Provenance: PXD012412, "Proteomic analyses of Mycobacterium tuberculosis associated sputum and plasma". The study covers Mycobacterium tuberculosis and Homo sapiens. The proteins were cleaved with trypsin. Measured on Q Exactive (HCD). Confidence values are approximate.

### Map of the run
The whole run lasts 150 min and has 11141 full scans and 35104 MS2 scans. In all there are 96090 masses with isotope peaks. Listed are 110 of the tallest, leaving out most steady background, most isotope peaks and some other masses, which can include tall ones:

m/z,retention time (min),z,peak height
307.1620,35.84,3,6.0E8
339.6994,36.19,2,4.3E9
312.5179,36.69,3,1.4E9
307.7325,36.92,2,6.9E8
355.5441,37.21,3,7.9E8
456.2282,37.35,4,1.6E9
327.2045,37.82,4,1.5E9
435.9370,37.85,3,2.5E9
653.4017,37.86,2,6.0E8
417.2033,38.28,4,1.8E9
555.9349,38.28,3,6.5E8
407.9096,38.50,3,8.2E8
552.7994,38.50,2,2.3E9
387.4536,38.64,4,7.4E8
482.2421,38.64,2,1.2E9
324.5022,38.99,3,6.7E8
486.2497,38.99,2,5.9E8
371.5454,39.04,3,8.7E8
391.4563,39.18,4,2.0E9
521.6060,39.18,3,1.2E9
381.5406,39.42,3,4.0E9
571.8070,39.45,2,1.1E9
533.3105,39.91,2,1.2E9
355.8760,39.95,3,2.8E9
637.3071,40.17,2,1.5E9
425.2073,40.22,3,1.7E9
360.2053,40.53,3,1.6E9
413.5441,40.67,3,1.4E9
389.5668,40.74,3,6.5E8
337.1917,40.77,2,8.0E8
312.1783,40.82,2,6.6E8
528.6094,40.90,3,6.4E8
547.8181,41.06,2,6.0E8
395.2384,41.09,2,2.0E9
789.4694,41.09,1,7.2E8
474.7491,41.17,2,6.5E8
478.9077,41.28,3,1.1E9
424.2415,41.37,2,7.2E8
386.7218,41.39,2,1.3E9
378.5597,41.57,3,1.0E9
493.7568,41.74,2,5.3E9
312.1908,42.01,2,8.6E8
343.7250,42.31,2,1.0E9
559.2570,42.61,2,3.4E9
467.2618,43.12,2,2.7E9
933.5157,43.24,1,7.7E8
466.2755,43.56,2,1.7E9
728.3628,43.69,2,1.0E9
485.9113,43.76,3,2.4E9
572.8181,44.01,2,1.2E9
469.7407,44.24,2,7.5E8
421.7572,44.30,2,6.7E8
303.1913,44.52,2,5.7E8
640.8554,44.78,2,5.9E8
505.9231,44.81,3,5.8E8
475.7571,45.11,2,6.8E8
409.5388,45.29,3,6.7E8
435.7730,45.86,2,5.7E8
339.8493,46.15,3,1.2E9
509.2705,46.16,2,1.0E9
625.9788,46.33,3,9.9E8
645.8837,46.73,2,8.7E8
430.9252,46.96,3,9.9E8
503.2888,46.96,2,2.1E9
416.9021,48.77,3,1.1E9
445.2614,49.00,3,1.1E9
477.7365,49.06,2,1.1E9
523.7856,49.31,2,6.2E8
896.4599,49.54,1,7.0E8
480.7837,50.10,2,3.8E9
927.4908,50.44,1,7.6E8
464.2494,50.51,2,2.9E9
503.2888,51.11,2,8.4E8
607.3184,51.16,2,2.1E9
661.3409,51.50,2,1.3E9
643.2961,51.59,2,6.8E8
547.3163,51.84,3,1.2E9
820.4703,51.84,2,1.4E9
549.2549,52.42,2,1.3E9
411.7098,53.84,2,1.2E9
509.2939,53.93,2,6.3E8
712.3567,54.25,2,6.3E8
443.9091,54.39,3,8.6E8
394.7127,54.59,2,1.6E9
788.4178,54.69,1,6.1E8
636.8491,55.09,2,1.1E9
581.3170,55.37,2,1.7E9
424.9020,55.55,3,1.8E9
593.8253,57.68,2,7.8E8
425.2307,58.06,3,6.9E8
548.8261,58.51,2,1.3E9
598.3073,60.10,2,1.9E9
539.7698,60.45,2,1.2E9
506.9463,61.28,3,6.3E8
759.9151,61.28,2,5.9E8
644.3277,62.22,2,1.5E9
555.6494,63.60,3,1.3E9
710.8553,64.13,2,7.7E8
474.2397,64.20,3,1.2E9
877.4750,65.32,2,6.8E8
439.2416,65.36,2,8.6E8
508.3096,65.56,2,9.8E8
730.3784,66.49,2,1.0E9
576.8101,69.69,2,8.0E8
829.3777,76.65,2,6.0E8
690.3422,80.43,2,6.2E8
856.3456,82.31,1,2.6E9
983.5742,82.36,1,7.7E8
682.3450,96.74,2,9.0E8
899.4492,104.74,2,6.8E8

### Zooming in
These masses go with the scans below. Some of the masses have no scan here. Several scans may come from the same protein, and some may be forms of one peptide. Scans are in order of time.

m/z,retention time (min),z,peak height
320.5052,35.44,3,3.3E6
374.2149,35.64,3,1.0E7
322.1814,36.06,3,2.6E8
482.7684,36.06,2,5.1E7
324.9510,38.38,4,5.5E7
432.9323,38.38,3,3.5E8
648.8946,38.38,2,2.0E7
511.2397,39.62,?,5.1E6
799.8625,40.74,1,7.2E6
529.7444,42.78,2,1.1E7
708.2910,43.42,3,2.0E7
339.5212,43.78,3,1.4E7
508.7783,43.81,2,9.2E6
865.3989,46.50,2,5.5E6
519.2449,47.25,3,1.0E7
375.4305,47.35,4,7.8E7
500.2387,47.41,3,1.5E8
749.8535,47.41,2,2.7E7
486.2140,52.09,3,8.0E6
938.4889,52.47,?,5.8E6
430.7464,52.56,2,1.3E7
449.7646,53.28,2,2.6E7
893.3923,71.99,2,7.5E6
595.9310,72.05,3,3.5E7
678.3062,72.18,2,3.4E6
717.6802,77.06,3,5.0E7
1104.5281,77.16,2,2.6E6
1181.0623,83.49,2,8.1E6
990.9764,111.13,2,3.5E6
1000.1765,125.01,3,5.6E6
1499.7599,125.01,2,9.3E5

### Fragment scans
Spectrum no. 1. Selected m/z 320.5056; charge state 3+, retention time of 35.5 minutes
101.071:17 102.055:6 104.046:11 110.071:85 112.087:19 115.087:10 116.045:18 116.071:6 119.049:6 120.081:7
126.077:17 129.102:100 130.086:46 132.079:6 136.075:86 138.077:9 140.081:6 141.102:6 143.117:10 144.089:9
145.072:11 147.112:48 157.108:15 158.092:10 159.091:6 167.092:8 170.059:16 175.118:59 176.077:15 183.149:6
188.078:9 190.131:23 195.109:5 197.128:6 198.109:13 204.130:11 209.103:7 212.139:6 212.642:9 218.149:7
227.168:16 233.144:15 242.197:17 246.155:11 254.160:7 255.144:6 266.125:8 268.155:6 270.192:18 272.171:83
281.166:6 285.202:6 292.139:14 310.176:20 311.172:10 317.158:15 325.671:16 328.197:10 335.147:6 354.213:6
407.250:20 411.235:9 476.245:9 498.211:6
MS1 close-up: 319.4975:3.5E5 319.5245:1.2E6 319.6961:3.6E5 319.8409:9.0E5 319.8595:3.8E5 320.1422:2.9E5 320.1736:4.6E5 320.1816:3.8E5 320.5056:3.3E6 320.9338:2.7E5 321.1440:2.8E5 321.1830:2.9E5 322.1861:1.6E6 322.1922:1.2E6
Labelled peaks:
m/z 101.071: Imm-Q
m/z 110.071: Imm-H
m/z 112.087: Imm-R-NH3
m/z 129.102: y1-H2O
m/z 130.086: y1-NH3
m/z 136.075: Imm-Y
m/z 147.112: y1
m/z 204.130: b3++
m/z 242.197: a2
m/z 268.155: b4++
m/z 270.192: b2
m/z 310.176: y2
m/z 317.158: b5-NH3++
m/z 325.671: b5++
m/z 407.250: b3
Proposed sequence: RLHQDYK
Assignment confidence: highly likely, 95%
From: Mucin-5B (MUC5B, Q9HC84)

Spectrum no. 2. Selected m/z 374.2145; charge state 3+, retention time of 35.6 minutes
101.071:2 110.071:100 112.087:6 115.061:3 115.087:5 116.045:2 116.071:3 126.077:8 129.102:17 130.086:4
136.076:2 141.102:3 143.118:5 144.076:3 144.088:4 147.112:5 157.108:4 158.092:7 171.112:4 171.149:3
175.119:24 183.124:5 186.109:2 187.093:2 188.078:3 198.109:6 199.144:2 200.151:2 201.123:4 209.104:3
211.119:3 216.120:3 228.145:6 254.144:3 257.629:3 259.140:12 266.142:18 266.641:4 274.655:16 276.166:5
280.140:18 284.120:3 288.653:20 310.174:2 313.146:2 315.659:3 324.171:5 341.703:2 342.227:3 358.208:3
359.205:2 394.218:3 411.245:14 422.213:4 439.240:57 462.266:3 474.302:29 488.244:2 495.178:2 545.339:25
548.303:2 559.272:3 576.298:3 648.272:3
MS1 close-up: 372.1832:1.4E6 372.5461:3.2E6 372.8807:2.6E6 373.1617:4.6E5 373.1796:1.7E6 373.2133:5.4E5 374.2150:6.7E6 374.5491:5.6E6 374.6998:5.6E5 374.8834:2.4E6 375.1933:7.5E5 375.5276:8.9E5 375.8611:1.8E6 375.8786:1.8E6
Labelled peaks:
m/z 110.071: Imm-H
m/z 112.087: Imm-R-NH3
m/z 143.118: internal AV-CO
m/z 157.108: y1-H2O
m/z 158.092: y1-NH3
m/z 171.112: internal AV
m/z 171.149: internal VV-CO
m/z 175.119: y1
m/z 199.144: internal VV
m/z 200.151: a2
m/z 201.123: internal VT
m/z 209.104: internal HA
m/z 211.119: b2-NH3
m/z 228.145: b2
m/z 259.140: y2-NH3
m/z 276.166: y2
m/z 280.140: b5-NH3++
m/z 288.653: b5++
m/z 315.659: b6-NH3++
m/z 324.171: b6++
m/z 341.703: y6++
m/z 358.208: y3-NH3
m/z 411.245: a4
m/z 422.213: b4-NH3
m/z 439.240: b4
m/z 474.302: y4
m/z 545.339: y5
m/z 548.303: a5
m/z 559.272: b5-NH3
m/z 576.298: b5
Proposed sequence: RAPNHAVVTR
Assignment confidence: almost certain, 99%
From: Serotransferrin (TF, P02787)

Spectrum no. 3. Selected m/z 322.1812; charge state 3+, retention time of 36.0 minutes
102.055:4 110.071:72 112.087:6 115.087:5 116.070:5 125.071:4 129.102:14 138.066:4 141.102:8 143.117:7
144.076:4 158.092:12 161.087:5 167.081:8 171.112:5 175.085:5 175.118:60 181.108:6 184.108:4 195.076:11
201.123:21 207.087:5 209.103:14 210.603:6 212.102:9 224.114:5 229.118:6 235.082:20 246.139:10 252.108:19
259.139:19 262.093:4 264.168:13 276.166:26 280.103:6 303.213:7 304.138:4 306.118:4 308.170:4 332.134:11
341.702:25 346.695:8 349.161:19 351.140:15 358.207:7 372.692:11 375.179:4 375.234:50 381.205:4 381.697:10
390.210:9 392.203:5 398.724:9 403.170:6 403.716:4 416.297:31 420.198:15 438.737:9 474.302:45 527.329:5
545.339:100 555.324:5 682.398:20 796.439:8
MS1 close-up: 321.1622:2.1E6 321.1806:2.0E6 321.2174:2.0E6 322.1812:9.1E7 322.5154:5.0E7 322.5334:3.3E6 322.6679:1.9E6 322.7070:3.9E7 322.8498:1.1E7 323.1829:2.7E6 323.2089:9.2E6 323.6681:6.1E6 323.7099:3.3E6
Compared with scan 2, the neutral mass is about 156.10 Da lighter. Shared peaks include that scan's y1, y2, y4, y5 and y6++. Moved by the same mass, divided by the ion's charge: that scan's b5 to 420.198 (b4 here), b5++ to 210.603 (b4++ here).
Labelled peaks:
m/z 110.071: Imm-H
m/z 112.087: Imm-R-NH3
m/z 141.102: a2
m/z 143.117: internal AV-CO
m/z 158.092: y1-NH3
m/z 171.112: internal AV
m/z 175.118: y1
m/z 181.108: internal HA-CO
m/z 184.108: internal PN-CO
m/z 201.123: internal VT
m/z 209.103: internal HA
m/z 210.603: b4++
m/z 212.102: internal PN
m/z 224.114: internal NH-CO
m/z 252.108: internal NH
m/z 259.139: y2-NH3
m/z 264.168: y5-H2O++
m/z 276.166: y2
m/z 308.170: internal HAV
m/z 341.702: y6++
m/z 349.161: internal PNH
m/z 358.207: y3-NH3
m/z 375.234: y3
m/z 390.210: y7-NH3++
m/z 392.203: a4
m/z 398.724: y7++
m/z 403.170: b4-NH3
m/z 420.198: b4
m/z 438.737: y8-NH3++
m/z 474.302: y4
m/z 527.329: y5-H2O
m/z 545.339: y5
m/z 682.398: y6
m/z 796.439: y7
Proposed sequence: APNHAVVTR
Assignment confidence: almost certain, 99%
From: Serotransferrin (TF, P02787)

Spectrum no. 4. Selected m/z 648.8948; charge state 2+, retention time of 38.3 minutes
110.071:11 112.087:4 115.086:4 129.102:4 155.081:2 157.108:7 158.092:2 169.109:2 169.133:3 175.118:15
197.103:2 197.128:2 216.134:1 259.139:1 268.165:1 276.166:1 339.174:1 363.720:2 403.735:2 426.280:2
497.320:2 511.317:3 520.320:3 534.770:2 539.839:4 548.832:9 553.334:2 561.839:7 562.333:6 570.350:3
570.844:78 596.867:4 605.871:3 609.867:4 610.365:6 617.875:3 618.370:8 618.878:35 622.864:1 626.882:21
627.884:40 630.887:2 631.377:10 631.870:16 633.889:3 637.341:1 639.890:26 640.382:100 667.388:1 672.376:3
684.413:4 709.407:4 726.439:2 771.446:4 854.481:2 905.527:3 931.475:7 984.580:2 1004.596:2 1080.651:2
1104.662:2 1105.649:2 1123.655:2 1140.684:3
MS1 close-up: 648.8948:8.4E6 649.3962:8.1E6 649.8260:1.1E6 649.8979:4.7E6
Labelled peaks:
m/z 112.087: Imm-R-NH3
m/z 157.108: y1-H2O
m/z 158.092: y1-NH3
m/z 169.133: internal PV-CO
m/z 175.118: y1
m/z 197.103: b2-NH3
m/z 197.128: internal PV
m/z 259.139: y2-NH3
m/z 276.166: y2
m/z 363.720: b7++
m/z 403.735: b8-NH3++
m/z 426.280: b4
m/z 511.317: b10++
m/z 553.334: b11-NH3++
m/z 561.839: b11++
m/z 562.333: y11-NH3++
m/z 570.844: y11++
m/z 639.890: precursor-H2O++
m/z 640.382: precursor-NH3++
m/z 709.407: b7-NH3
m/z 726.439: b7
m/z 854.481: y8-NH3
m/z 905.527: b9-NH3
m/z 1004.596: b10-NH3
m/z 1104.662: b11-H2O
m/z 1105.649: b11-NH3
m/z 1123.655: y11-NH3
m/z 1140.684: y11
Proposed sequence: RGLVGSRPVVTR
Assignment confidence: highly likely, 90%
From: Mucin-5B (MUC5B, Q9HC84)

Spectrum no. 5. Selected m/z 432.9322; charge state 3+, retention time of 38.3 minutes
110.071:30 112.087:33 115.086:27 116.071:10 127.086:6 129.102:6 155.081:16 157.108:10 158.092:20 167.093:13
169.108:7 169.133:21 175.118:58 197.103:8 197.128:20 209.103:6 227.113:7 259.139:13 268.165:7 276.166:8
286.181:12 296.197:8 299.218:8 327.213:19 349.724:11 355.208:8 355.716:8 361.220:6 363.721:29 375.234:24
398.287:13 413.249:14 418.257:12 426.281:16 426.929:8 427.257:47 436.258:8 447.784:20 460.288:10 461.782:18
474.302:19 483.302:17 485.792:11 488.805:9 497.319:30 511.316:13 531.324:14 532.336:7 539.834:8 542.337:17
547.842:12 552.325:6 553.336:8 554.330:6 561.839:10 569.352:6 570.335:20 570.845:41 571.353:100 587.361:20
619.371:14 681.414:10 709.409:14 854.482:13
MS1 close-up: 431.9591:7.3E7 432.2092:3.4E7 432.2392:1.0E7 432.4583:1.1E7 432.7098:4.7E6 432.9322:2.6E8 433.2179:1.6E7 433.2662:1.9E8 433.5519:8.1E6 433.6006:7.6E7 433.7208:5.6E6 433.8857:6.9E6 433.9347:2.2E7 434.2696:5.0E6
Same neutral mass as scan 4, in a different charge state and at about the same time. The peaks in common include that scan's b4, b7++, b10++, b11++, y1, y2 and y11++.
Labelled peaks:
m/z 112.087: Imm-R-NH3
m/z 157.108: y1-H2O
m/z 158.092: y1-NH3
m/z 169.133: internal PV-CO
m/z 175.118: y1
m/z 197.103: b2-NH3
m/z 197.128: internal PV
m/z 259.139: y2-NH3
m/z 276.166: y2
m/z 286.181: y5++
m/z 296.197: internal PVV
m/z 299.218: a3
m/z 327.213: b3
m/z 355.208: b7-NH3++
m/z 355.716: y6-NH3++
m/z 363.721: b7++
m/z 375.234: y3
m/z 398.287: a4
m/z 426.281: b4
m/z 426.929: precursor-H2O+++
m/z 427.257: precursor-NH3+++
m/z 436.258: y8++
m/z 461.782: b9++
m/z 474.302: y4
m/z 483.302: b5
m/z 485.792: y9++
m/z 511.316: b10++
m/z 542.337: y10++
m/z 552.325: b6-H2O
m/z 554.330: y5-NH3
m/z 561.839: b11++
m/z 570.335: b6
m/z 570.845: y11++
m/z 571.353: y5
m/z 709.409: b7-NH3
m/z 854.482: y8-NH3
Proposed sequence: RGLVGSRPVVTR
Assignment confidence: almost certain, 99%
From: Mucin-5B (MUC5B, Q9HC84)

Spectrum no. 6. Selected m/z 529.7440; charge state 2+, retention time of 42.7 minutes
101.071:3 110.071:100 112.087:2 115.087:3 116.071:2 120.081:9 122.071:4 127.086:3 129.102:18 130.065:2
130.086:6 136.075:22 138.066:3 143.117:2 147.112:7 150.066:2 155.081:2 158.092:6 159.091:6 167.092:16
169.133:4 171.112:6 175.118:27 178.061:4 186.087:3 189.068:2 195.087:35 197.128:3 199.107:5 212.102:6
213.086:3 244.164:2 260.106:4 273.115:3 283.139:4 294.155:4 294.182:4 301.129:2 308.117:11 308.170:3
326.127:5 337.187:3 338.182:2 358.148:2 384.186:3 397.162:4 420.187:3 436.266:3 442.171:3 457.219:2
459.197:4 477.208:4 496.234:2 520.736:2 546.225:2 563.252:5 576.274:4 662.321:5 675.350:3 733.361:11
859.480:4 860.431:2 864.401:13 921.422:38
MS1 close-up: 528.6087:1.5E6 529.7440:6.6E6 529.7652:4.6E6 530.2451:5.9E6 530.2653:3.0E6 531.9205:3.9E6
Labelled peaks:
m/z 110.071: Imm-H
m/z 112.087: Imm-R-NH3
m/z 143.117: internal AV-CO
m/z 158.092: y1-NH3
m/z 159.091: Imm-W
m/z 167.092: a2
m/z 171.112: internal AV
m/z 175.118: y1
m/z 189.068: internal GM
m/z 195.087: b2
m/z 260.106: internal GMA
m/z 308.117: b3-H2O
m/z 326.127: b3
m/z 397.162: b4
m/z 459.197: y3-NH3
m/z 496.234: b5
m/z 520.736: precursor-H2O++
m/z 546.225: y4-NH3
m/z 563.252: y4
m/z 662.321: y5
m/z 733.361: y6
m/z 864.401: y7
m/z 921.422: y8
Proposed sequence: HGMAVSWDR
Assignment confidence: almost certain, 99%
From: Mucin-5B (MUC5B, Q9HC84)

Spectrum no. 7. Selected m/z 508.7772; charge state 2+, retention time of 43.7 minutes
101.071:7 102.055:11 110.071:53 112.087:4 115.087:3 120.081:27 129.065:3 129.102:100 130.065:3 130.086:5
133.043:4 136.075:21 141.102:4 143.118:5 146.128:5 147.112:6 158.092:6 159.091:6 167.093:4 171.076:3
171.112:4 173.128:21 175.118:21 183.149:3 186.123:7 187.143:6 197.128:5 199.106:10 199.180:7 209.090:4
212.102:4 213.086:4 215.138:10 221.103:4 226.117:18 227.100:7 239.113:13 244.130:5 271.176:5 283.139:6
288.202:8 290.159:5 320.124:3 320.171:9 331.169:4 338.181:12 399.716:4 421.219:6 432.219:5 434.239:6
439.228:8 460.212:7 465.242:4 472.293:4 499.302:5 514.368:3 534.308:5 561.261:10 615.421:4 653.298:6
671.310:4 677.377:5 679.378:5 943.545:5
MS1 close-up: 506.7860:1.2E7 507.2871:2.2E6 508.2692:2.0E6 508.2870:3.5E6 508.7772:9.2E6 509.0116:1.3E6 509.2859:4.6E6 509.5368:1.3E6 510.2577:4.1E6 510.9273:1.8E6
Labelled peaks:
m/z 101.071: a1
m/z 112.087: Imm-R-NH3
m/z 136.075: Imm-Y
m/z 158.092: y1-NH3
m/z 175.118: y1
m/z 209.090: b2-NH3
m/z 226.117: b2
m/z 320.171: y2-H2O
m/z 338.181: y2
m/z 421.219: y3-H2O
m/z 439.228: y3
m/z 465.242: b5
m/z 534.308: y4-H2O
m/z 679.378: b7
Proposed sequence: QPAPAITYR
Assignment confidence: almost certain, 98%
From: Maltase-glucoamylase (MGAM, O43451) (or a close relative)

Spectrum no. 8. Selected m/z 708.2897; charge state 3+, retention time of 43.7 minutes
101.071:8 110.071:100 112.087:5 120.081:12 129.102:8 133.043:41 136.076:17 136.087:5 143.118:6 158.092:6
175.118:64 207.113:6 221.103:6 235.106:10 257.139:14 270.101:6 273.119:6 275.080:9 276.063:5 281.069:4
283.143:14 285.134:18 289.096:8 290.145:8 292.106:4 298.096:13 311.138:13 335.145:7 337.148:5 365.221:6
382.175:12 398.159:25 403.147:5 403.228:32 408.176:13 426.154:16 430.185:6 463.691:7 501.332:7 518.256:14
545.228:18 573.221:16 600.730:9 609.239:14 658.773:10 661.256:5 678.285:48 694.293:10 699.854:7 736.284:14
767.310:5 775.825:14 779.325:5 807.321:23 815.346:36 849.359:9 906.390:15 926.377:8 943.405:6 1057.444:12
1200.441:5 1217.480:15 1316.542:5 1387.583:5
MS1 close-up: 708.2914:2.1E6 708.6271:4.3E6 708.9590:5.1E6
Labelled peaks:
m/z 101.071: a2
m/z 110.071: Imm-H
m/z 112.087: Imm-R-NH3
m/z 120.081: Imm-F
m/z 133.043: Imm-C(cam)
m/z 136.076: Imm-Y
m/z 158.092: y1-NH3
m/z 175.118: y1
m/z 207.113: internal YA-CO
m/z 235.106: internal YA
m/z 257.139: internal HF-CO
m/z 270.101: internal C[Carbamidomethyl]H-CO
m/z 273.119: y2-NH3
m/z 275.080: internal C[Carbamidomethyl]N
m/z 276.063: internal C[Carbamidomethyl]D
m/z 283.143: internal FY-CO
m/z 285.134: internal HF
m/z 289.096: b3
m/z 290.145: y2
m/z 298.096: internal C[Carbamidomethyl]H
m/z 311.138: internal FY
m/z 382.175: internal FYA
m/z 398.159: a4
m/z 403.228: y3
m/z 408.176: y6++
m/z 426.154: b4
m/z 463.691: y7-NH3++
m/z 518.256: y4
m/z 545.228: a5
m/z 573.221: b5
m/z 600.730: y9-NH3++
m/z 609.239: y9++
m/z 658.773: y10++
m/z 661.256: y5-NH3
m/z 678.285: y5
m/z 694.293: y11++
m/z 736.284: b6
m/z 767.310: y12-NH3++
m/z 775.825: y12++
m/z 779.325: a7
m/z 807.321: b7
m/z 815.346: y6
m/z 849.359: y13++
m/z 906.390: b8
m/z 926.377: y7-NH3
m/z 943.405: y7
m/z 1057.444: y8
m/z 1200.441: y9-NH3
m/z 1217.480: y9
m/z 1316.542: y10
m/z 1387.583: y11
Proposed sequence: AGC[Carbamidomethyl]HFYAVC[Carbamidomethyl]NQHC[Carbamidomethyl]DIDR
Assignment confidence: almost certain, 99%
From: Mucin-5B (MUC5B, Q9HC84)

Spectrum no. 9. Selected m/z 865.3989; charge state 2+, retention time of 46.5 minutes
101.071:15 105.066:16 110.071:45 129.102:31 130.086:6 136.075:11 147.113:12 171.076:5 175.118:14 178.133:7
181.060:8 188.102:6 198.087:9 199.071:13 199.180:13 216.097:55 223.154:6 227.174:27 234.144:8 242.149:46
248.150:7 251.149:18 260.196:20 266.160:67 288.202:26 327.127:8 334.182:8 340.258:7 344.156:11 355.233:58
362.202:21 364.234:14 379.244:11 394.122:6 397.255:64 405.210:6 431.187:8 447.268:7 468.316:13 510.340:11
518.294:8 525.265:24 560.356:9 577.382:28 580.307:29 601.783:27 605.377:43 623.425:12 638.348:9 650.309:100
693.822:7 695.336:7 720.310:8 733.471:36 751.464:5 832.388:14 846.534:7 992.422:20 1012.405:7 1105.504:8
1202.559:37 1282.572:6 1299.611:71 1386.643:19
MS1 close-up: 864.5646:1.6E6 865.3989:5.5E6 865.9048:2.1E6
Labelled peaks:
m/z 101.071: Imm-Q
m/z 110.071: Imm-H
m/z 136.075: Imm-Y
m/z 175.118: y1
m/z 188.102: a2
m/z 198.087: b2-H2O
m/z 199.071: b2-NH3
m/z 216.097: b2
m/z 288.202: y2
m/z 327.127: b3-NH3
m/z 344.156: b3
m/z 431.187: b4
m/z 580.307: y4
m/z 601.783: y9++
m/z 650.309: y10++
m/z 693.822: y11++
m/z 695.336: y5
m/z 720.310: internal PPLC[Carbamidomethyl]HD
m/z 832.388: y6
m/z 992.422: y7
m/z 1105.504: y8
m/z 1202.559: y9
m/z 1299.611: y10
m/z 1386.643: y11
Proposed sequence: SQQSPPLC[Carbamidomethyl]HDYELR
Assignment confidence: almost certain, 99%
From: Mucin-5B (MUC5B, Q9HC84)

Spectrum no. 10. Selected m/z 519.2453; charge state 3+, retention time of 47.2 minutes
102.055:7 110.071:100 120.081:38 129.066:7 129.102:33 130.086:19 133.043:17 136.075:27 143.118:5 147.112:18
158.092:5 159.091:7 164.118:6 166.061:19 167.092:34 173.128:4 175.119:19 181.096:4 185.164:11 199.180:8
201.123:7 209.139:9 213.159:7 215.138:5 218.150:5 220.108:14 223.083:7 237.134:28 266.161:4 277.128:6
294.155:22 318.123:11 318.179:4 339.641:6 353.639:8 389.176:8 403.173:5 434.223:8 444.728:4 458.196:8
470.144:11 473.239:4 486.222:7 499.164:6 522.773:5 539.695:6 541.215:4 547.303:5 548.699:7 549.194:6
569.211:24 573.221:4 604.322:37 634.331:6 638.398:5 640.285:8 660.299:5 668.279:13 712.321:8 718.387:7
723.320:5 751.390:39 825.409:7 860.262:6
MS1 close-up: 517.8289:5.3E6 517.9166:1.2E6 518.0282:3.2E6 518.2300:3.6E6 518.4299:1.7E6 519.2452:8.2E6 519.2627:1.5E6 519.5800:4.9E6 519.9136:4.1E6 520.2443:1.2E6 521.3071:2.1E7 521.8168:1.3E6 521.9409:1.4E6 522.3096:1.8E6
Labelled peaks:
m/z 110.071: Imm-H
m/z 120.081: Imm-F
m/z 133.043: Imm-C(cam)
m/z 158.092: y1-NH3
m/z 175.119: y1
m/z 185.164: internal LV-CO
m/z 209.139: a2
m/z 213.159: internal LV
m/z 237.134: b2
m/z 294.155: y5-NH3++
m/z 318.123: y2-NH3
m/z 318.179: internal FGL
m/z 403.173: b6++
m/z 444.728: y7++
m/z 470.144: internal HC[Carbamidomethyl]D[Carbamidomethyl]
m/z 486.222: y11+++
m/z 541.215: a4
m/z 547.303: y4
m/z 569.211: b4
m/z 604.322: y5
m/z 640.285: a5
m/z 660.299: y10++
m/z 668.279: b5
m/z 751.390: y6
Proposed sequence: VHC[Carbamidomethyl]D[Carbamidomethyl]VHFGLVC[Carbamidomethyl]R
Assignment confidence: about even, 40%
Alternatives: VH[Carbamidomethyl]C[Carbamidomethyl]DVHFGLVC[Carbamidomethyl]R - less likely, 15%; [Carbamidomethyl]-VHC[Carbamidomethyl]DVHFGLVC[Carbamidomethyl]R - less likely, 15%; VHC[Carbamidomethyl]DVH[Carbamidomethyl]FGLVC[Carbamidomethyl]R - less likely, 5%
From: Mucin-5B (MUC5B, Q9HC84), if the peptide is right

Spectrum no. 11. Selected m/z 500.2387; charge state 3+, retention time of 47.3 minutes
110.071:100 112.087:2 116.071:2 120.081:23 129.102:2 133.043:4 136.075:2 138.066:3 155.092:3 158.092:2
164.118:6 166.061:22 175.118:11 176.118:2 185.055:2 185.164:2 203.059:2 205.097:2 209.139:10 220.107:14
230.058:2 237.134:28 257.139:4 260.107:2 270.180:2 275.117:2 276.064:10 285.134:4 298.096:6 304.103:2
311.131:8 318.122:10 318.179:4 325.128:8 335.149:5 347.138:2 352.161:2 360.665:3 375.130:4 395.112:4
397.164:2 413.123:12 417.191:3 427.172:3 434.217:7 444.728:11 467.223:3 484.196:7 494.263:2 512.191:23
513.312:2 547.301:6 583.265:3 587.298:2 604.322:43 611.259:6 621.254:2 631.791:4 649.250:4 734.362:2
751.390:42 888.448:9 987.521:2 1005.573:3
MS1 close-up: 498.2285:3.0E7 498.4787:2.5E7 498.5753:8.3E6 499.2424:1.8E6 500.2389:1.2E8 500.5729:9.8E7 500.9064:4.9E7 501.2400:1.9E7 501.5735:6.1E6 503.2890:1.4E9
Labelled peaks:
m/z 110.071: Imm-H
m/z 112.087: Imm-R-NH3
m/z 120.081: Imm-F
m/z 133.043: Imm-C(cam)
m/z 158.092: y1-NH3
m/z 175.118: y1
m/z 205.097: internal FG
m/z 209.139: a2
m/z 237.134: b2
m/z 257.139: internal HF-CO
m/z 260.107: internal VC[Carbamidomethyl]
m/z 270.180: internal GLV
m/z 276.064: internal C[Carbamidomethyl]D
m/z 285.134: internal HF
m/z 298.096: internal HC[Carbamidomethyl]
m/z 318.122: y2-NH3
m/z 318.179: internal FGL
m/z 335.149: y2
m/z 352.161: internal DVH
m/z 375.130: internal C[Carbamidomethyl]DV
m/z 397.164: b3
m/z 413.123: internal HC[Carbamidomethyl]D
m/z 417.191: y3-NH3
m/z 434.217: y3
m/z 444.728: y7++
m/z 484.196: a4
m/z 494.263: y8++
m/z 512.191: b4
m/z 547.301: y4
m/z 583.265: a5
m/z 587.298: y5-NH3
m/z 604.322: y5
m/z 611.259: b5
m/z 631.791: y10++
m/z 734.362: y6-NH3
m/z 751.390: y6
m/z 888.448: y7
m/z 987.521: y8
Proposed sequence: VHC[Carbamidomethyl]DVHFGLVC[Carbamidomethyl]R
Assignment confidence: almost certain, 99%
From: Mucin-5B (MUC5B, Q9HC84)

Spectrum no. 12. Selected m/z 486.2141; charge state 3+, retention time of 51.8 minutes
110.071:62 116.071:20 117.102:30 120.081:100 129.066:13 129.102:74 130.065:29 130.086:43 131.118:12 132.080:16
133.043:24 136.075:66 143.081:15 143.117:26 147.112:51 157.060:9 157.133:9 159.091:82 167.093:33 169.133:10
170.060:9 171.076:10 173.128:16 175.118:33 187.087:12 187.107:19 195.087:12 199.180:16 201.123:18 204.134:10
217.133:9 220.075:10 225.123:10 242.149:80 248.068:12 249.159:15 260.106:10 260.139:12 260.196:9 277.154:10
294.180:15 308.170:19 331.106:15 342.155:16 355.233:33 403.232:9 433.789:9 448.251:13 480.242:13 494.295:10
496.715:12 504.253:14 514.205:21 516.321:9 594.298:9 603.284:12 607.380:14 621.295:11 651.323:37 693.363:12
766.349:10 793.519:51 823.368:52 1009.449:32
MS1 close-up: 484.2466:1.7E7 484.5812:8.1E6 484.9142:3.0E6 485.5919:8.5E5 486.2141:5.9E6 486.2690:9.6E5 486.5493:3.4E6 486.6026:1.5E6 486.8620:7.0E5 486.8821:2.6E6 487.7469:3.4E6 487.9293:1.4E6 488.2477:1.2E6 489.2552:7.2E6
Labelled peaks:
m/z 110.071: Imm-H
m/z 120.081: Imm-F
m/z 129.102: y1-H2O
m/z 130.086: y1-NH3
m/z 133.043: Imm-C(cam)
m/z 136.075: Imm-Y
m/z 147.112: y1
m/z 159.091: Imm-W
m/z 260.106: b2
m/z 496.715: y7-NH3++
m/z 504.253: y3
m/z 514.205: internal GDFH[Carbamidomethyl]
m/z 651.323: y4
m/z 766.349: y5
m/z 823.368: y6
m/z 1009.449: y7
Proposed sequence: VC[Carbamidomethyl]STWGDFH[Carbamidomethyl]YK
Assignment confidence: more likely than not, 75%
From: Mucin-5B (MUC5B, Q9HC84), if the peptide is right

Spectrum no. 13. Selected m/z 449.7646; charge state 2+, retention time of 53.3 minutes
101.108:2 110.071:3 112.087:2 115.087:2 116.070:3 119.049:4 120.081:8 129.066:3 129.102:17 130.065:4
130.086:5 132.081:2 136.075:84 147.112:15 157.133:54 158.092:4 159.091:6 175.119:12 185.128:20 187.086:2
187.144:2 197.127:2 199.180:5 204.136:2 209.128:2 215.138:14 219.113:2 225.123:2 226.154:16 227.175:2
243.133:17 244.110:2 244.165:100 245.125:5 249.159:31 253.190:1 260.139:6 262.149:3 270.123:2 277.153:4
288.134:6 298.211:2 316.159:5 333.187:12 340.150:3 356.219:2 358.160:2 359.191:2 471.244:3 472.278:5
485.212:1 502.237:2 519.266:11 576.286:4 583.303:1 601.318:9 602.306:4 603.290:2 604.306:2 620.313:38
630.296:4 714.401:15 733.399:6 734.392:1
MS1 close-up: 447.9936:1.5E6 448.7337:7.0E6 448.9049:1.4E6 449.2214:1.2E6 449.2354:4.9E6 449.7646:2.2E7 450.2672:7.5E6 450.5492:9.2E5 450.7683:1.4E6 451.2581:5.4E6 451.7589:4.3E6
Labelled peaks:
m/z 101.108: Imm-K
m/z 129.102: y1-H2O
m/z 130.086: y1-NH3
m/z 147.112: y1
m/z 157.133: a2
m/z 185.128: b2
m/z 226.154: y2-H2O
m/z 244.165: y2
m/z 298.211: b3
m/z 340.150: internal ELD-H2O
m/z 356.219: internal LLE
m/z 358.160: internal ELD
m/z 359.191: y3
m/z 471.244: internal LELD
m/z 472.278: y4
m/z 583.303: y5-H2O
m/z 601.318: y5
m/z 714.401: y6
Proposed sequence: ALLELDPK
Assignment confidence: almost certain, 99%
From: Mucin-5B (MUC5B, Q9HC84)

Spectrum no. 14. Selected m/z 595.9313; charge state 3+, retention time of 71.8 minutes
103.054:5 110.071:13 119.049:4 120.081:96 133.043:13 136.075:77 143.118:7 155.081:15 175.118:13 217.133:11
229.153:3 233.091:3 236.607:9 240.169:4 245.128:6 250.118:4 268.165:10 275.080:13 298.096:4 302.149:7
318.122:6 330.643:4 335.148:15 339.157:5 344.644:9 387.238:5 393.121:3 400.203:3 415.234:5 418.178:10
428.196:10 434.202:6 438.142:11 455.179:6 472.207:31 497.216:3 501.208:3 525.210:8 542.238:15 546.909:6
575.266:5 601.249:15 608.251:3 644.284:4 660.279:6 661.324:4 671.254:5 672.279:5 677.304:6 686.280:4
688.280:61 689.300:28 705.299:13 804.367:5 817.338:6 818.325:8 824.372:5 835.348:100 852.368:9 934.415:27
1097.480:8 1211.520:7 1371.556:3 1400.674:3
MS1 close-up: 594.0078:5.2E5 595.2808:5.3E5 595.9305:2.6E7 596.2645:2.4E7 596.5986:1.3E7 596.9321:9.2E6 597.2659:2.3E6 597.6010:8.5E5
Labelled peaks:
m/z 110.071: Imm-H
m/z 120.081: Imm-F
m/z 133.043: Imm-C(cam)
m/z 136.075: Imm-Y
m/z 155.081: internal PG
m/z 175.118: y1
m/z 217.133: a2
m/z 236.607: y3++
m/z 245.128: b2
m/z 268.165: internal PGL
m/z 275.080: internal C[Carbamidomethyl]N
m/z 298.096: internal HC[Carbamidomethyl]
m/z 302.149: b3
m/z 318.122: y2-NH3
m/z 335.148: y2
m/z 344.644: y5++
m/z 387.238: a4
m/z 415.234: b4
m/z 418.178: y6++
m/z 428.196: internal PGLC[Carbamidomethyl]
m/z 438.142: internal C[Carbamidomethyl]NY
m/z 455.179: y3-NH3
m/z 472.207: y3
m/z 501.208: internal FSEH
m/z 542.238: internal PGLC[Carbamidomethyl]N
m/z 546.909: y13+++
m/z 575.266: b5
m/z 601.249: y4
m/z 671.254: y5-NH3
m/z 672.279: b6-NH3
m/z 686.280: y10++
m/z 688.280: y5
m/z 689.300: b6
m/z 705.299: internal PGLC[Carbamidomethyl]NY
m/z 817.338: y6-H2O
m/z 818.325: y6-NH3
m/z 824.372: a7
m/z 835.348: y6
m/z 852.368: b7
m/z 934.415: y7
m/z 1097.480: y8
m/z 1211.520: y9
m/z 1371.556: y10
Proposed sequence: FPGLC[Carbamidomethyl]NYVFSEHC[Carbamidomethyl]R
Assignment confidence: almost certain, 99%
From: Mucin-5B (MUC5B, Q9HC84)

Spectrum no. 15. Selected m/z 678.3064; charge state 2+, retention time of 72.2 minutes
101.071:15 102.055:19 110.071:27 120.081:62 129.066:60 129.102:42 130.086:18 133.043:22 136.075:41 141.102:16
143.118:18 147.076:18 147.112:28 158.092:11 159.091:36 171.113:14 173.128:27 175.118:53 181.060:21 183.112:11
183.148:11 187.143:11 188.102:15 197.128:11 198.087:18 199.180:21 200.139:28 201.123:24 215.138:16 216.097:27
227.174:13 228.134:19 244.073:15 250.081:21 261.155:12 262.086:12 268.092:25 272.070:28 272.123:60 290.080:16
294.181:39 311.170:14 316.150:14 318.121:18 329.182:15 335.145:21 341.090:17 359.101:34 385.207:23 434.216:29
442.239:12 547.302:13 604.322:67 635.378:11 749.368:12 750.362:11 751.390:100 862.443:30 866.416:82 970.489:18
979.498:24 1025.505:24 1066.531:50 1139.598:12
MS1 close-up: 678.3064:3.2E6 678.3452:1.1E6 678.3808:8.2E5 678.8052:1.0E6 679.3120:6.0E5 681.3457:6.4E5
Labelled peaks:
m/z 102.055: a1
m/z 120.081: Imm-F
m/z 133.043: Imm-C(cam)
m/z 158.092: y1-NH3
m/z 175.118: y1
m/z 262.086: a2
m/z 272.070: b2-H2O
m/z 290.080: b2
m/z 316.150: internal SLD
m/z 318.121: y2-NH3
m/z 335.145: y2
m/z 359.101: b3-H2O
m/z 434.216: y3
m/z 547.302: y4
m/z 604.322: y5
m/z 751.390: y6
m/z 866.416: y7
m/z 979.498: y8
m/z 1066.531: y9
Proposed sequence: EC[Carbamidomethyl]SLDFGLVC[Carbamidomethyl]R
Assignment confidence: almost certain, 99%
From: Mucin-5B (MUC5B, Q9HC84)

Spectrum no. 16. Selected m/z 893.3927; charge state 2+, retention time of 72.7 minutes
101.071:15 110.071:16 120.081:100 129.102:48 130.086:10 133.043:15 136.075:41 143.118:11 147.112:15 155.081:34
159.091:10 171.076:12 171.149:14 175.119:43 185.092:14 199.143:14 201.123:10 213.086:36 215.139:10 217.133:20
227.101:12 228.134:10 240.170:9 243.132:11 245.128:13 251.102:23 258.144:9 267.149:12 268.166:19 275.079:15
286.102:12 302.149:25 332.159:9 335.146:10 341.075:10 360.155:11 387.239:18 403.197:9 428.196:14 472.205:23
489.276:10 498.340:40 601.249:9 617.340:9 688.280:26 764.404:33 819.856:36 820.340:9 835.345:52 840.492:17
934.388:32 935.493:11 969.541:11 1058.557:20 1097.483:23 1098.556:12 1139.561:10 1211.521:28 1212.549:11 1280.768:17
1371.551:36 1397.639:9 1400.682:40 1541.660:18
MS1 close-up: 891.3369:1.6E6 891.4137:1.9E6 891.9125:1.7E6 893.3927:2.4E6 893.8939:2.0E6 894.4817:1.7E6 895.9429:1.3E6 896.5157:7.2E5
The same neutral mass as scan 14, at another charge. Recurring here: scan 14's y2, y3, y4, y5, y6, y8, y9 and y10.
Labelled peaks:
m/z 110.071: Imm-H
m/z 120.081: Imm-F
m/z 133.043: Imm-C(cam)
m/z 136.075: Imm-Y
m/z 155.081: internal PG
m/z 175.119: y1
m/z 217.133: a2
m/z 245.128: b2
m/z 268.166: internal PGL
m/z 275.079: internal C[Carbamidomethyl]N
m/z 302.149: b3
m/z 335.146: y2
m/z 428.196: internal PGLC[Carbamidomethyl]
m/z 472.205: y3
m/z 601.249: y4
m/z 688.280: y5
m/z 819.856: y13++
m/z 835.345: y6
m/z 1097.483: y8
m/z 1211.521: y9
m/z 1371.551: y10
m/z 1541.660: y12
Proposed sequence: FPGLC[Carbamidomethyl]NYVFSEHC[Carbamidomethyl]R
Assignment confidence: almost certain, 99%
From: Mucin-5B (MUC5B, Q9HC84)

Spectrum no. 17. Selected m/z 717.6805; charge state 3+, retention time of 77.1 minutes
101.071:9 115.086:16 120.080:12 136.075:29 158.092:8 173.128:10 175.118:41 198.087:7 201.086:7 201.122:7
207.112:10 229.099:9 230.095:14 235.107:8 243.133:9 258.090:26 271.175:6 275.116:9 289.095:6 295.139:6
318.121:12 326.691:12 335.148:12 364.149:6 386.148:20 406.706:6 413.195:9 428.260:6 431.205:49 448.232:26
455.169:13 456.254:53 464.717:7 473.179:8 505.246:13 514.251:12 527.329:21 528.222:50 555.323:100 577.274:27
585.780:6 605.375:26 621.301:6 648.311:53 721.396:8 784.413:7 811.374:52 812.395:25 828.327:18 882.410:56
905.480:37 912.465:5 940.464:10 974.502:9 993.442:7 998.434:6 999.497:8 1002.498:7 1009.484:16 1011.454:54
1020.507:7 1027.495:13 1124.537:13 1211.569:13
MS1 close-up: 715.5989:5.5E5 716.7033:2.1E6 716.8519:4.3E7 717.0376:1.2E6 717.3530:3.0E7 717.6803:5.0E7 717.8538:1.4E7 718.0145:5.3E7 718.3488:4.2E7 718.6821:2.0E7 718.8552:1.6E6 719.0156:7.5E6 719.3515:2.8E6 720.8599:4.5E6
Labelled peaks:
m/z 101.071: Imm-Q
m/z 136.075: Imm-Y
m/z 158.092: y1-NH3
m/z 173.128: internal SL-CO
m/z 175.118: y1
m/z 201.086: internal EA
m/z 201.122: internal SL
m/z 207.112: internal AY-CO
m/z 230.095: internal PC[Carbamidomethyl]-CO
m/z 235.107: internal AY
m/z 243.133: internal LE
m/z 258.090: internal PC[Carbamidomethyl]
m/z 289.095: internal C[Carbamidomethyl]Q
m/z 318.121: y2-NH3
m/z 326.691: b6++
m/z 335.148: y2
m/z 364.149: internal EAY
m/z 386.148: internal PC[Carbamidomethyl]Q
m/z 406.706: b7++
m/z 428.260: a4
m/z 431.205: y3-NH3
m/z 448.232: y3
m/z 456.254: b4
m/z 473.179: internal PC[Carbamidomethyl]QS
m/z 505.246: b9-H2O++
m/z 514.251: b9++
m/z 527.329: a5
m/z 555.323: b5
m/z 577.274: y4
m/z 648.311: y5
m/z 811.374: y6
m/z 882.410: y7
m/z 912.465: a8
m/z 940.464: b8
m/z 993.442: y8-H2O
m/z 999.497: a9
m/z 1009.484: b9-H2O
m/z 1011.454: y8
m/z 1027.495: b9
m/z 1124.537: y9
m/z 1211.569: y10
Proposed sequence: GRLEVPC[Carbamidomethyl]QSLEAYAELC[Carbamidomethyl]R
Assignment confidence: almost certain, 99%
From: Mucin-5B (MUC5B, Q9HC84)

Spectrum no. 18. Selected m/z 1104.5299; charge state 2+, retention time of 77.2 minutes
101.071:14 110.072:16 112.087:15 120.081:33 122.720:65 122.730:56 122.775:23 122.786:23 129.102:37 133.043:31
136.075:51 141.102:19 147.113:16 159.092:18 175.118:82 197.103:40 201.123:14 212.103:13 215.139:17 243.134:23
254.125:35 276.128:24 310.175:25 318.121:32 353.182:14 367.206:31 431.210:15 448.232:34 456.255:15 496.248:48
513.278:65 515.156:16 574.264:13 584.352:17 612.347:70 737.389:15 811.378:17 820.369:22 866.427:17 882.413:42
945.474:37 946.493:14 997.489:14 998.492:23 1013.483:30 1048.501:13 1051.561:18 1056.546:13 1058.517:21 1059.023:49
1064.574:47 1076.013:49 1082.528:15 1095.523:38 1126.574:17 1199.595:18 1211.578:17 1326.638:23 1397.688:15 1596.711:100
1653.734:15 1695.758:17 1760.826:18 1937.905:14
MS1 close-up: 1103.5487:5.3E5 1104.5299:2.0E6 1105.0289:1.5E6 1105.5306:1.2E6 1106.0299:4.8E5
Labelled peaks:
m/z 101.071: Imm-Q
m/z 112.087: Imm-R-NH3
m/z 133.043: Imm-C(cam)
m/z 136.075: Imm-Y
m/z 175.118: y1
m/z 201.123: internal SL
m/z 215.139: internal LE-CO
m/z 243.134: internal LE
m/z 254.125: b2-NH3
m/z 318.121: y2-NH3
m/z 367.206: b3-NH3
m/z 431.210: y3-NH3
m/z 448.232: y3
m/z 496.248: b4-NH3
m/z 513.278: b4
m/z 584.352: a5
m/z 612.347: b5
m/z 811.378: y6
m/z 882.413: y7
m/z 997.489: b8
m/z 1095.523: precursor-H2O++
m/z 1211.578: y10
m/z 1326.638: b11
m/z 1397.688: b12
m/z 1596.711: y13
m/z 1760.826: b15
m/z 1937.905: y16
Proposed sequence: [Carbamidomethyl]-GRLEVPC[Carbamidomethyl]QSLEAYAELC[Carbamidomethyl]R
Assignment confidence: less likely, 35%
From: Mucin-5B (MUC5B, Q9HC84), if the peptide is right

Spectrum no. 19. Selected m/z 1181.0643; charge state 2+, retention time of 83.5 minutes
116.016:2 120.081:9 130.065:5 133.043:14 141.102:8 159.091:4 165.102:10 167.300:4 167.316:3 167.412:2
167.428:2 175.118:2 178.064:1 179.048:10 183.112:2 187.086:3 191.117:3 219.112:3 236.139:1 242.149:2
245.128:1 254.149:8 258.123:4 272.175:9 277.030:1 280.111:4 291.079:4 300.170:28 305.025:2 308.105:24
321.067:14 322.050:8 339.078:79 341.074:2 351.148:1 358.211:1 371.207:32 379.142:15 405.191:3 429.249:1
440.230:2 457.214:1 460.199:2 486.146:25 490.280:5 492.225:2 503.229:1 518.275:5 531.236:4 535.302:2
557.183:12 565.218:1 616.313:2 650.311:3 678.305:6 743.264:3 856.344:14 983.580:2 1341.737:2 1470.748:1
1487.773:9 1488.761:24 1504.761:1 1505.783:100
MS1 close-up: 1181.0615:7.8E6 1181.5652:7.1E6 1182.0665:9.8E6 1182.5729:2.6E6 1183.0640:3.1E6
Labelled peaks:
m/z 120.081: Imm-F
m/z 175.118: y1
m/z 187.086: b2-H2O
m/z 457.214: y4-NH3
m/z 650.311: b6
Proposed sequence: GFNPHPSRFMDLDELQNQGR at M+3
Assignment confidence: about even, 55%
From: Ubiquitin carboxyl-terminal hydrolase 54 (USP54, Q70EL1), if the peptide is right

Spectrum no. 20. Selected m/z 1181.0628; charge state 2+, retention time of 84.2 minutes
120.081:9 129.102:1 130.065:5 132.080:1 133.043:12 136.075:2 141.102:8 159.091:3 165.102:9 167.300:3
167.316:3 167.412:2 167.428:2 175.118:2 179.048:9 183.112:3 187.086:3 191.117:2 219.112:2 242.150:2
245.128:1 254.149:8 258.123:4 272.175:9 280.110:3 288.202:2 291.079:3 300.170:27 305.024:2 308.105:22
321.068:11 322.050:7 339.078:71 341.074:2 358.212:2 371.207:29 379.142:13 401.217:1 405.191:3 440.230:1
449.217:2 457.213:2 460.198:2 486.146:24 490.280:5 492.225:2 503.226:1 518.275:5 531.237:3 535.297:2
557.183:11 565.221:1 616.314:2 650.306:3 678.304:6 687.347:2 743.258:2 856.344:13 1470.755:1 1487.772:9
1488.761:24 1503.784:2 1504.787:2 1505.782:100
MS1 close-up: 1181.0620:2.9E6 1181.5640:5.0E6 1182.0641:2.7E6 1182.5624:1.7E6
Labelled peaks:
m/z 120.081: Imm-F
m/z 175.118: y1
m/z 187.086: b2-H2O
m/z 457.213: y4-NH3
m/z 650.306: b6
Proposed sequence: GFNPHPSRFMDLDELQNQGR at M+3
Assignment confidence: about even, 55%
From: Ubiquitin carboxyl-terminal hydrolase 54 (USP54, Q70EL1), if the peptide is right

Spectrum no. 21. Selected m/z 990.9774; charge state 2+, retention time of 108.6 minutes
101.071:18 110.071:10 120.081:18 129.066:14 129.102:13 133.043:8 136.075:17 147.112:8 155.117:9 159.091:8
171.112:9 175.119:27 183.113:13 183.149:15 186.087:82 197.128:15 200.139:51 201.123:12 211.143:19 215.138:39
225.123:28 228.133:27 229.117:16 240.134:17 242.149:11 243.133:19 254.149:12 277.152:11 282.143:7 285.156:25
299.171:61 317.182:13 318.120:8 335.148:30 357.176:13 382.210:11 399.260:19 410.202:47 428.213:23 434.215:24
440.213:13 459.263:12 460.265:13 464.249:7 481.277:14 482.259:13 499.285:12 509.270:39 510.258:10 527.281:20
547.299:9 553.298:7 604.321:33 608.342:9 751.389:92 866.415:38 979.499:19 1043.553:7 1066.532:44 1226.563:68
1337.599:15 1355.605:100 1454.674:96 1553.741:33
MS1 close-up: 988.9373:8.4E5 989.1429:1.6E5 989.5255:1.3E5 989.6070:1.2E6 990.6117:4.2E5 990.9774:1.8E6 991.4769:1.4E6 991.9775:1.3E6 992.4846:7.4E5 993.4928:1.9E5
Compared with scan 15, the neutral mass is about 625.34 Da heavier. The peaks in common include scan 15's y2, y3, y4, y5, y6, y7, y8 and y9.
Labelled peaks:
m/z 101.071: Imm-Q
m/z 120.081: Imm-F
m/z 133.043: Imm-C(cam)
m/z 171.112: internal LG
m/z 175.119: y1
m/z 183.113: internal SL-H2O
m/z 186.087: internal GQ
m/z 200.139: internal QV-CO
m/z 201.123: internal SL
m/z 215.138: a2
m/z 225.123: b2-H2O
m/z 228.133: internal QV
m/z 229.117: internal VE
m/z 243.133: b2
m/z 282.143: b3-H2O
m/z 285.156: internal GQV
m/z 299.171: internal LGQ
m/z 318.120: y2-NH3
m/z 335.148: y2
m/z 410.202: b4-H2O
m/z 428.213: b4
m/z 434.215: y3
m/z 499.285: a5
m/z 509.270: b5-H2O
m/z 510.258: b5-NH3
m/z 527.281: b5
m/z 547.299: y4
m/z 604.321: y5
m/z 608.342: b6-H2O
m/z 751.389: y6
m/z 866.415: y7
m/z 979.499: y8
m/z 1066.532: y9
m/z 1226.563: y10
m/z 1337.599: y11-H2O
m/z 1355.605: y11
m/z 1454.674: y12
m/z 1553.741: y13
Proposed sequence: ELGQVVEC[Carbamidomethyl]SLDFGLVC[Carbamidomethyl]R
Assignment confidence: almost certain, 99%
From: Mucin-5B (MUC5B, Q9HC84)

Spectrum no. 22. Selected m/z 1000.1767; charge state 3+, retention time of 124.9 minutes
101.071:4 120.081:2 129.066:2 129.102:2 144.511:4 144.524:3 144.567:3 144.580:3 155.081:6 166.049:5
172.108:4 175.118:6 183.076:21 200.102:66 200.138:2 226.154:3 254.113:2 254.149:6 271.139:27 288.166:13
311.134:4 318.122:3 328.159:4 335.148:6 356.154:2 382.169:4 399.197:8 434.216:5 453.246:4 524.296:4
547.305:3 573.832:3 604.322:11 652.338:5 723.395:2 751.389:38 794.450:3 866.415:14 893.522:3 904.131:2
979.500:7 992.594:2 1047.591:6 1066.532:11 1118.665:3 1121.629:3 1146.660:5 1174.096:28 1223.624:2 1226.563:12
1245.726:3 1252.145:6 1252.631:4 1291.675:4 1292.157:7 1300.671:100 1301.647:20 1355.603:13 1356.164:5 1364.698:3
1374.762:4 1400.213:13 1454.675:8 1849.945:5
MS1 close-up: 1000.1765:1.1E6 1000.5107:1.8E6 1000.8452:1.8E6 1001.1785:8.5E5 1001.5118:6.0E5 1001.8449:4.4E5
Against scan 21, the neutral mass is about 1017.57 Da heavier. The peaks in common include that scan's y5, y6, y7, y8, y9, y10, y11 and y12.
Labelled peaks:
m/z 101.071: Imm-Q
m/z 120.081: Imm-F
m/z 155.081: internal PG
m/z 172.108: a2
m/z 175.118: y1
m/z 183.076: b2-NH3
m/z 200.102: b2
m/z 254.113: b3-NH3
m/z 254.149: internal PGV
m/z 271.139: b3
m/z 318.122: y2-NH3
m/z 328.159: internal QAQ
m/z 335.148: y2
m/z 382.169: b4-NH3
m/z 399.197: b4
m/z 434.216: y3
m/z 547.305: y4
m/z 604.322: y5
m/z 652.338: b7
m/z 723.395: b14++
m/z 751.389: y6
m/z 866.415: y7
m/z 979.500: y8
m/z 1066.532: y9
m/z 1174.096: y20++
m/z 1223.624: y21++
m/z 1226.563: y10
m/z 1252.145: y22++
m/z 1292.157: y23-NH3++
m/z 1300.671: y23++
m/z 1355.603: y11
m/z 1364.698: y24++
m/z 1400.213: y25++
m/z 1454.675: y12
Proposed sequence: AQAQPGVPLRELGQVVEC[Carbamidomethyl]SLDFGLVC[Carbamidomethyl]R
Assignment confidence: almost certain, 99%
From: Mucin-5B (MUC5B, Q9HC84)

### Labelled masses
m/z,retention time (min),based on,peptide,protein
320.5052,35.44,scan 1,RLHQDYK,MUC5B
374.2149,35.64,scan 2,RAPNHAVVTR,TF
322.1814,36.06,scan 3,APNHAVVTR,TF
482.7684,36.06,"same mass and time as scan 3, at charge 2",APNHAVVTR,TF
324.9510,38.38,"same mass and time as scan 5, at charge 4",RGLVGSRPVVTR,MUC5B
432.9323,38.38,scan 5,RGLVGSRPVVTR,MUC5B
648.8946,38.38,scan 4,RGLVGSRPVVTR,MUC5B
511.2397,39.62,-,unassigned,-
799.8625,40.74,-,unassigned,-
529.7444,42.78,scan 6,HGMAVSWDR,MUC5B
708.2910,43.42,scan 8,AGC[Carbamidomethyl]HFYAVC[Carbamidomethyl]NQHC[Carbamidomethyl]DIDR,MUC5B
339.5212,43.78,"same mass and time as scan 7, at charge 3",QPAPAITYR,MGAM (or a close relative)
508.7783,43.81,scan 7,QPAPAITYR,MGAM (or a close relative)
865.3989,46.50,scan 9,SQQSPPLC[Carbamidomethyl]HDYELR,MUC5B
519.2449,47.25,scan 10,VHC[Carbamidomethyl]D[Carbamidomethyl]VHFGLVC[Carbamidomethyl]R (only a guess),"MUC5B, if the peptide is right"
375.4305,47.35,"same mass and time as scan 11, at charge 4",VHC[Carbamidomethyl]DVHFGLVC[Carbamidomethyl]R,MUC5B
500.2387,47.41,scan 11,VHC[Carbamidomethyl]DVHFGLVC[Carbamidomethyl]R,MUC5B
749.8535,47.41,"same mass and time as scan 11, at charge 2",VHC[Carbamidomethyl]DVHFGLVC[Carbamidomethyl]R,MUC5B
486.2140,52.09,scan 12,VC[Carbamidomethyl]STWGDFH[Carbamidomethyl]YK (uncertain),"MUC5B, if the peptide is right"
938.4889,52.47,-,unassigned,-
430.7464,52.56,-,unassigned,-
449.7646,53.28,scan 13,ALLELDPK,MUC5B
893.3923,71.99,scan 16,FPGLC[Carbamidomethyl]NYVFSEHC[Carbamidomethyl]R,MUC5B
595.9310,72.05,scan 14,FPGLC[Carbamidomethyl]NYVFSEHC[Carbamidomethyl]R,MUC5B
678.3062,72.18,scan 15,EC[Carbamidomethyl]SLDFGLVC[Carbamidomethyl]R,MUC5B
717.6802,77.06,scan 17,GRLEVPC[Carbamidomethyl]QSLEAYAELC[Carbamidomethyl]R,MUC5B
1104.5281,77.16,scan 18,[Carbamidomethyl]-GRLEVPC[Carbamidomethyl]QSLEAYAELC[Carbamidomethyl]R (only a guess),"MUC5B, if the peptide is right"
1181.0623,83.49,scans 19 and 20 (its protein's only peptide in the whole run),GFNPHPSRFMDLDELQNQGR at M+3 (uncertain),"USP54, if the peptide is right (rests on one peptide)"
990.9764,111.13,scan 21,ELGQVVEC[Carbamidomethyl]SLDFGLVC[Carbamidomethyl]R,MUC5B
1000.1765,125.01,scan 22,AQAQPGVPLRELGQVVEC[Carbamidomethyl]SLDFGLVC[Carbamidomethyl]R,MUC5B
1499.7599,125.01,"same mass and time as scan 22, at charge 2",AQAQPGVPLRELGQVVEC[Carbamidomethyl]SLDFGLVC[Carbamidomethyl]R,MUC5B

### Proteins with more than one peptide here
- Scans 1, 4, 5, 6, 8, 9, 11, 13, 14, 15, 16, 17, 21 and 22: 12 peptides of Mucin-5B (MUC5B, Q9HC84). These scans cover residues 95-108, 120-131, 191-198, 998-1006, 1013-1019, 1410-1423, 1566-1577, 2362-2388, 4965-4981 and 5322-5339 of its 5762 residues. Scans 10, 12 and 18 may belong here too.
- Scans 2 and 3: 2 peptides of Serotransferrin (TF, P02787). These scans cover residues 600-609 of its 698 residues.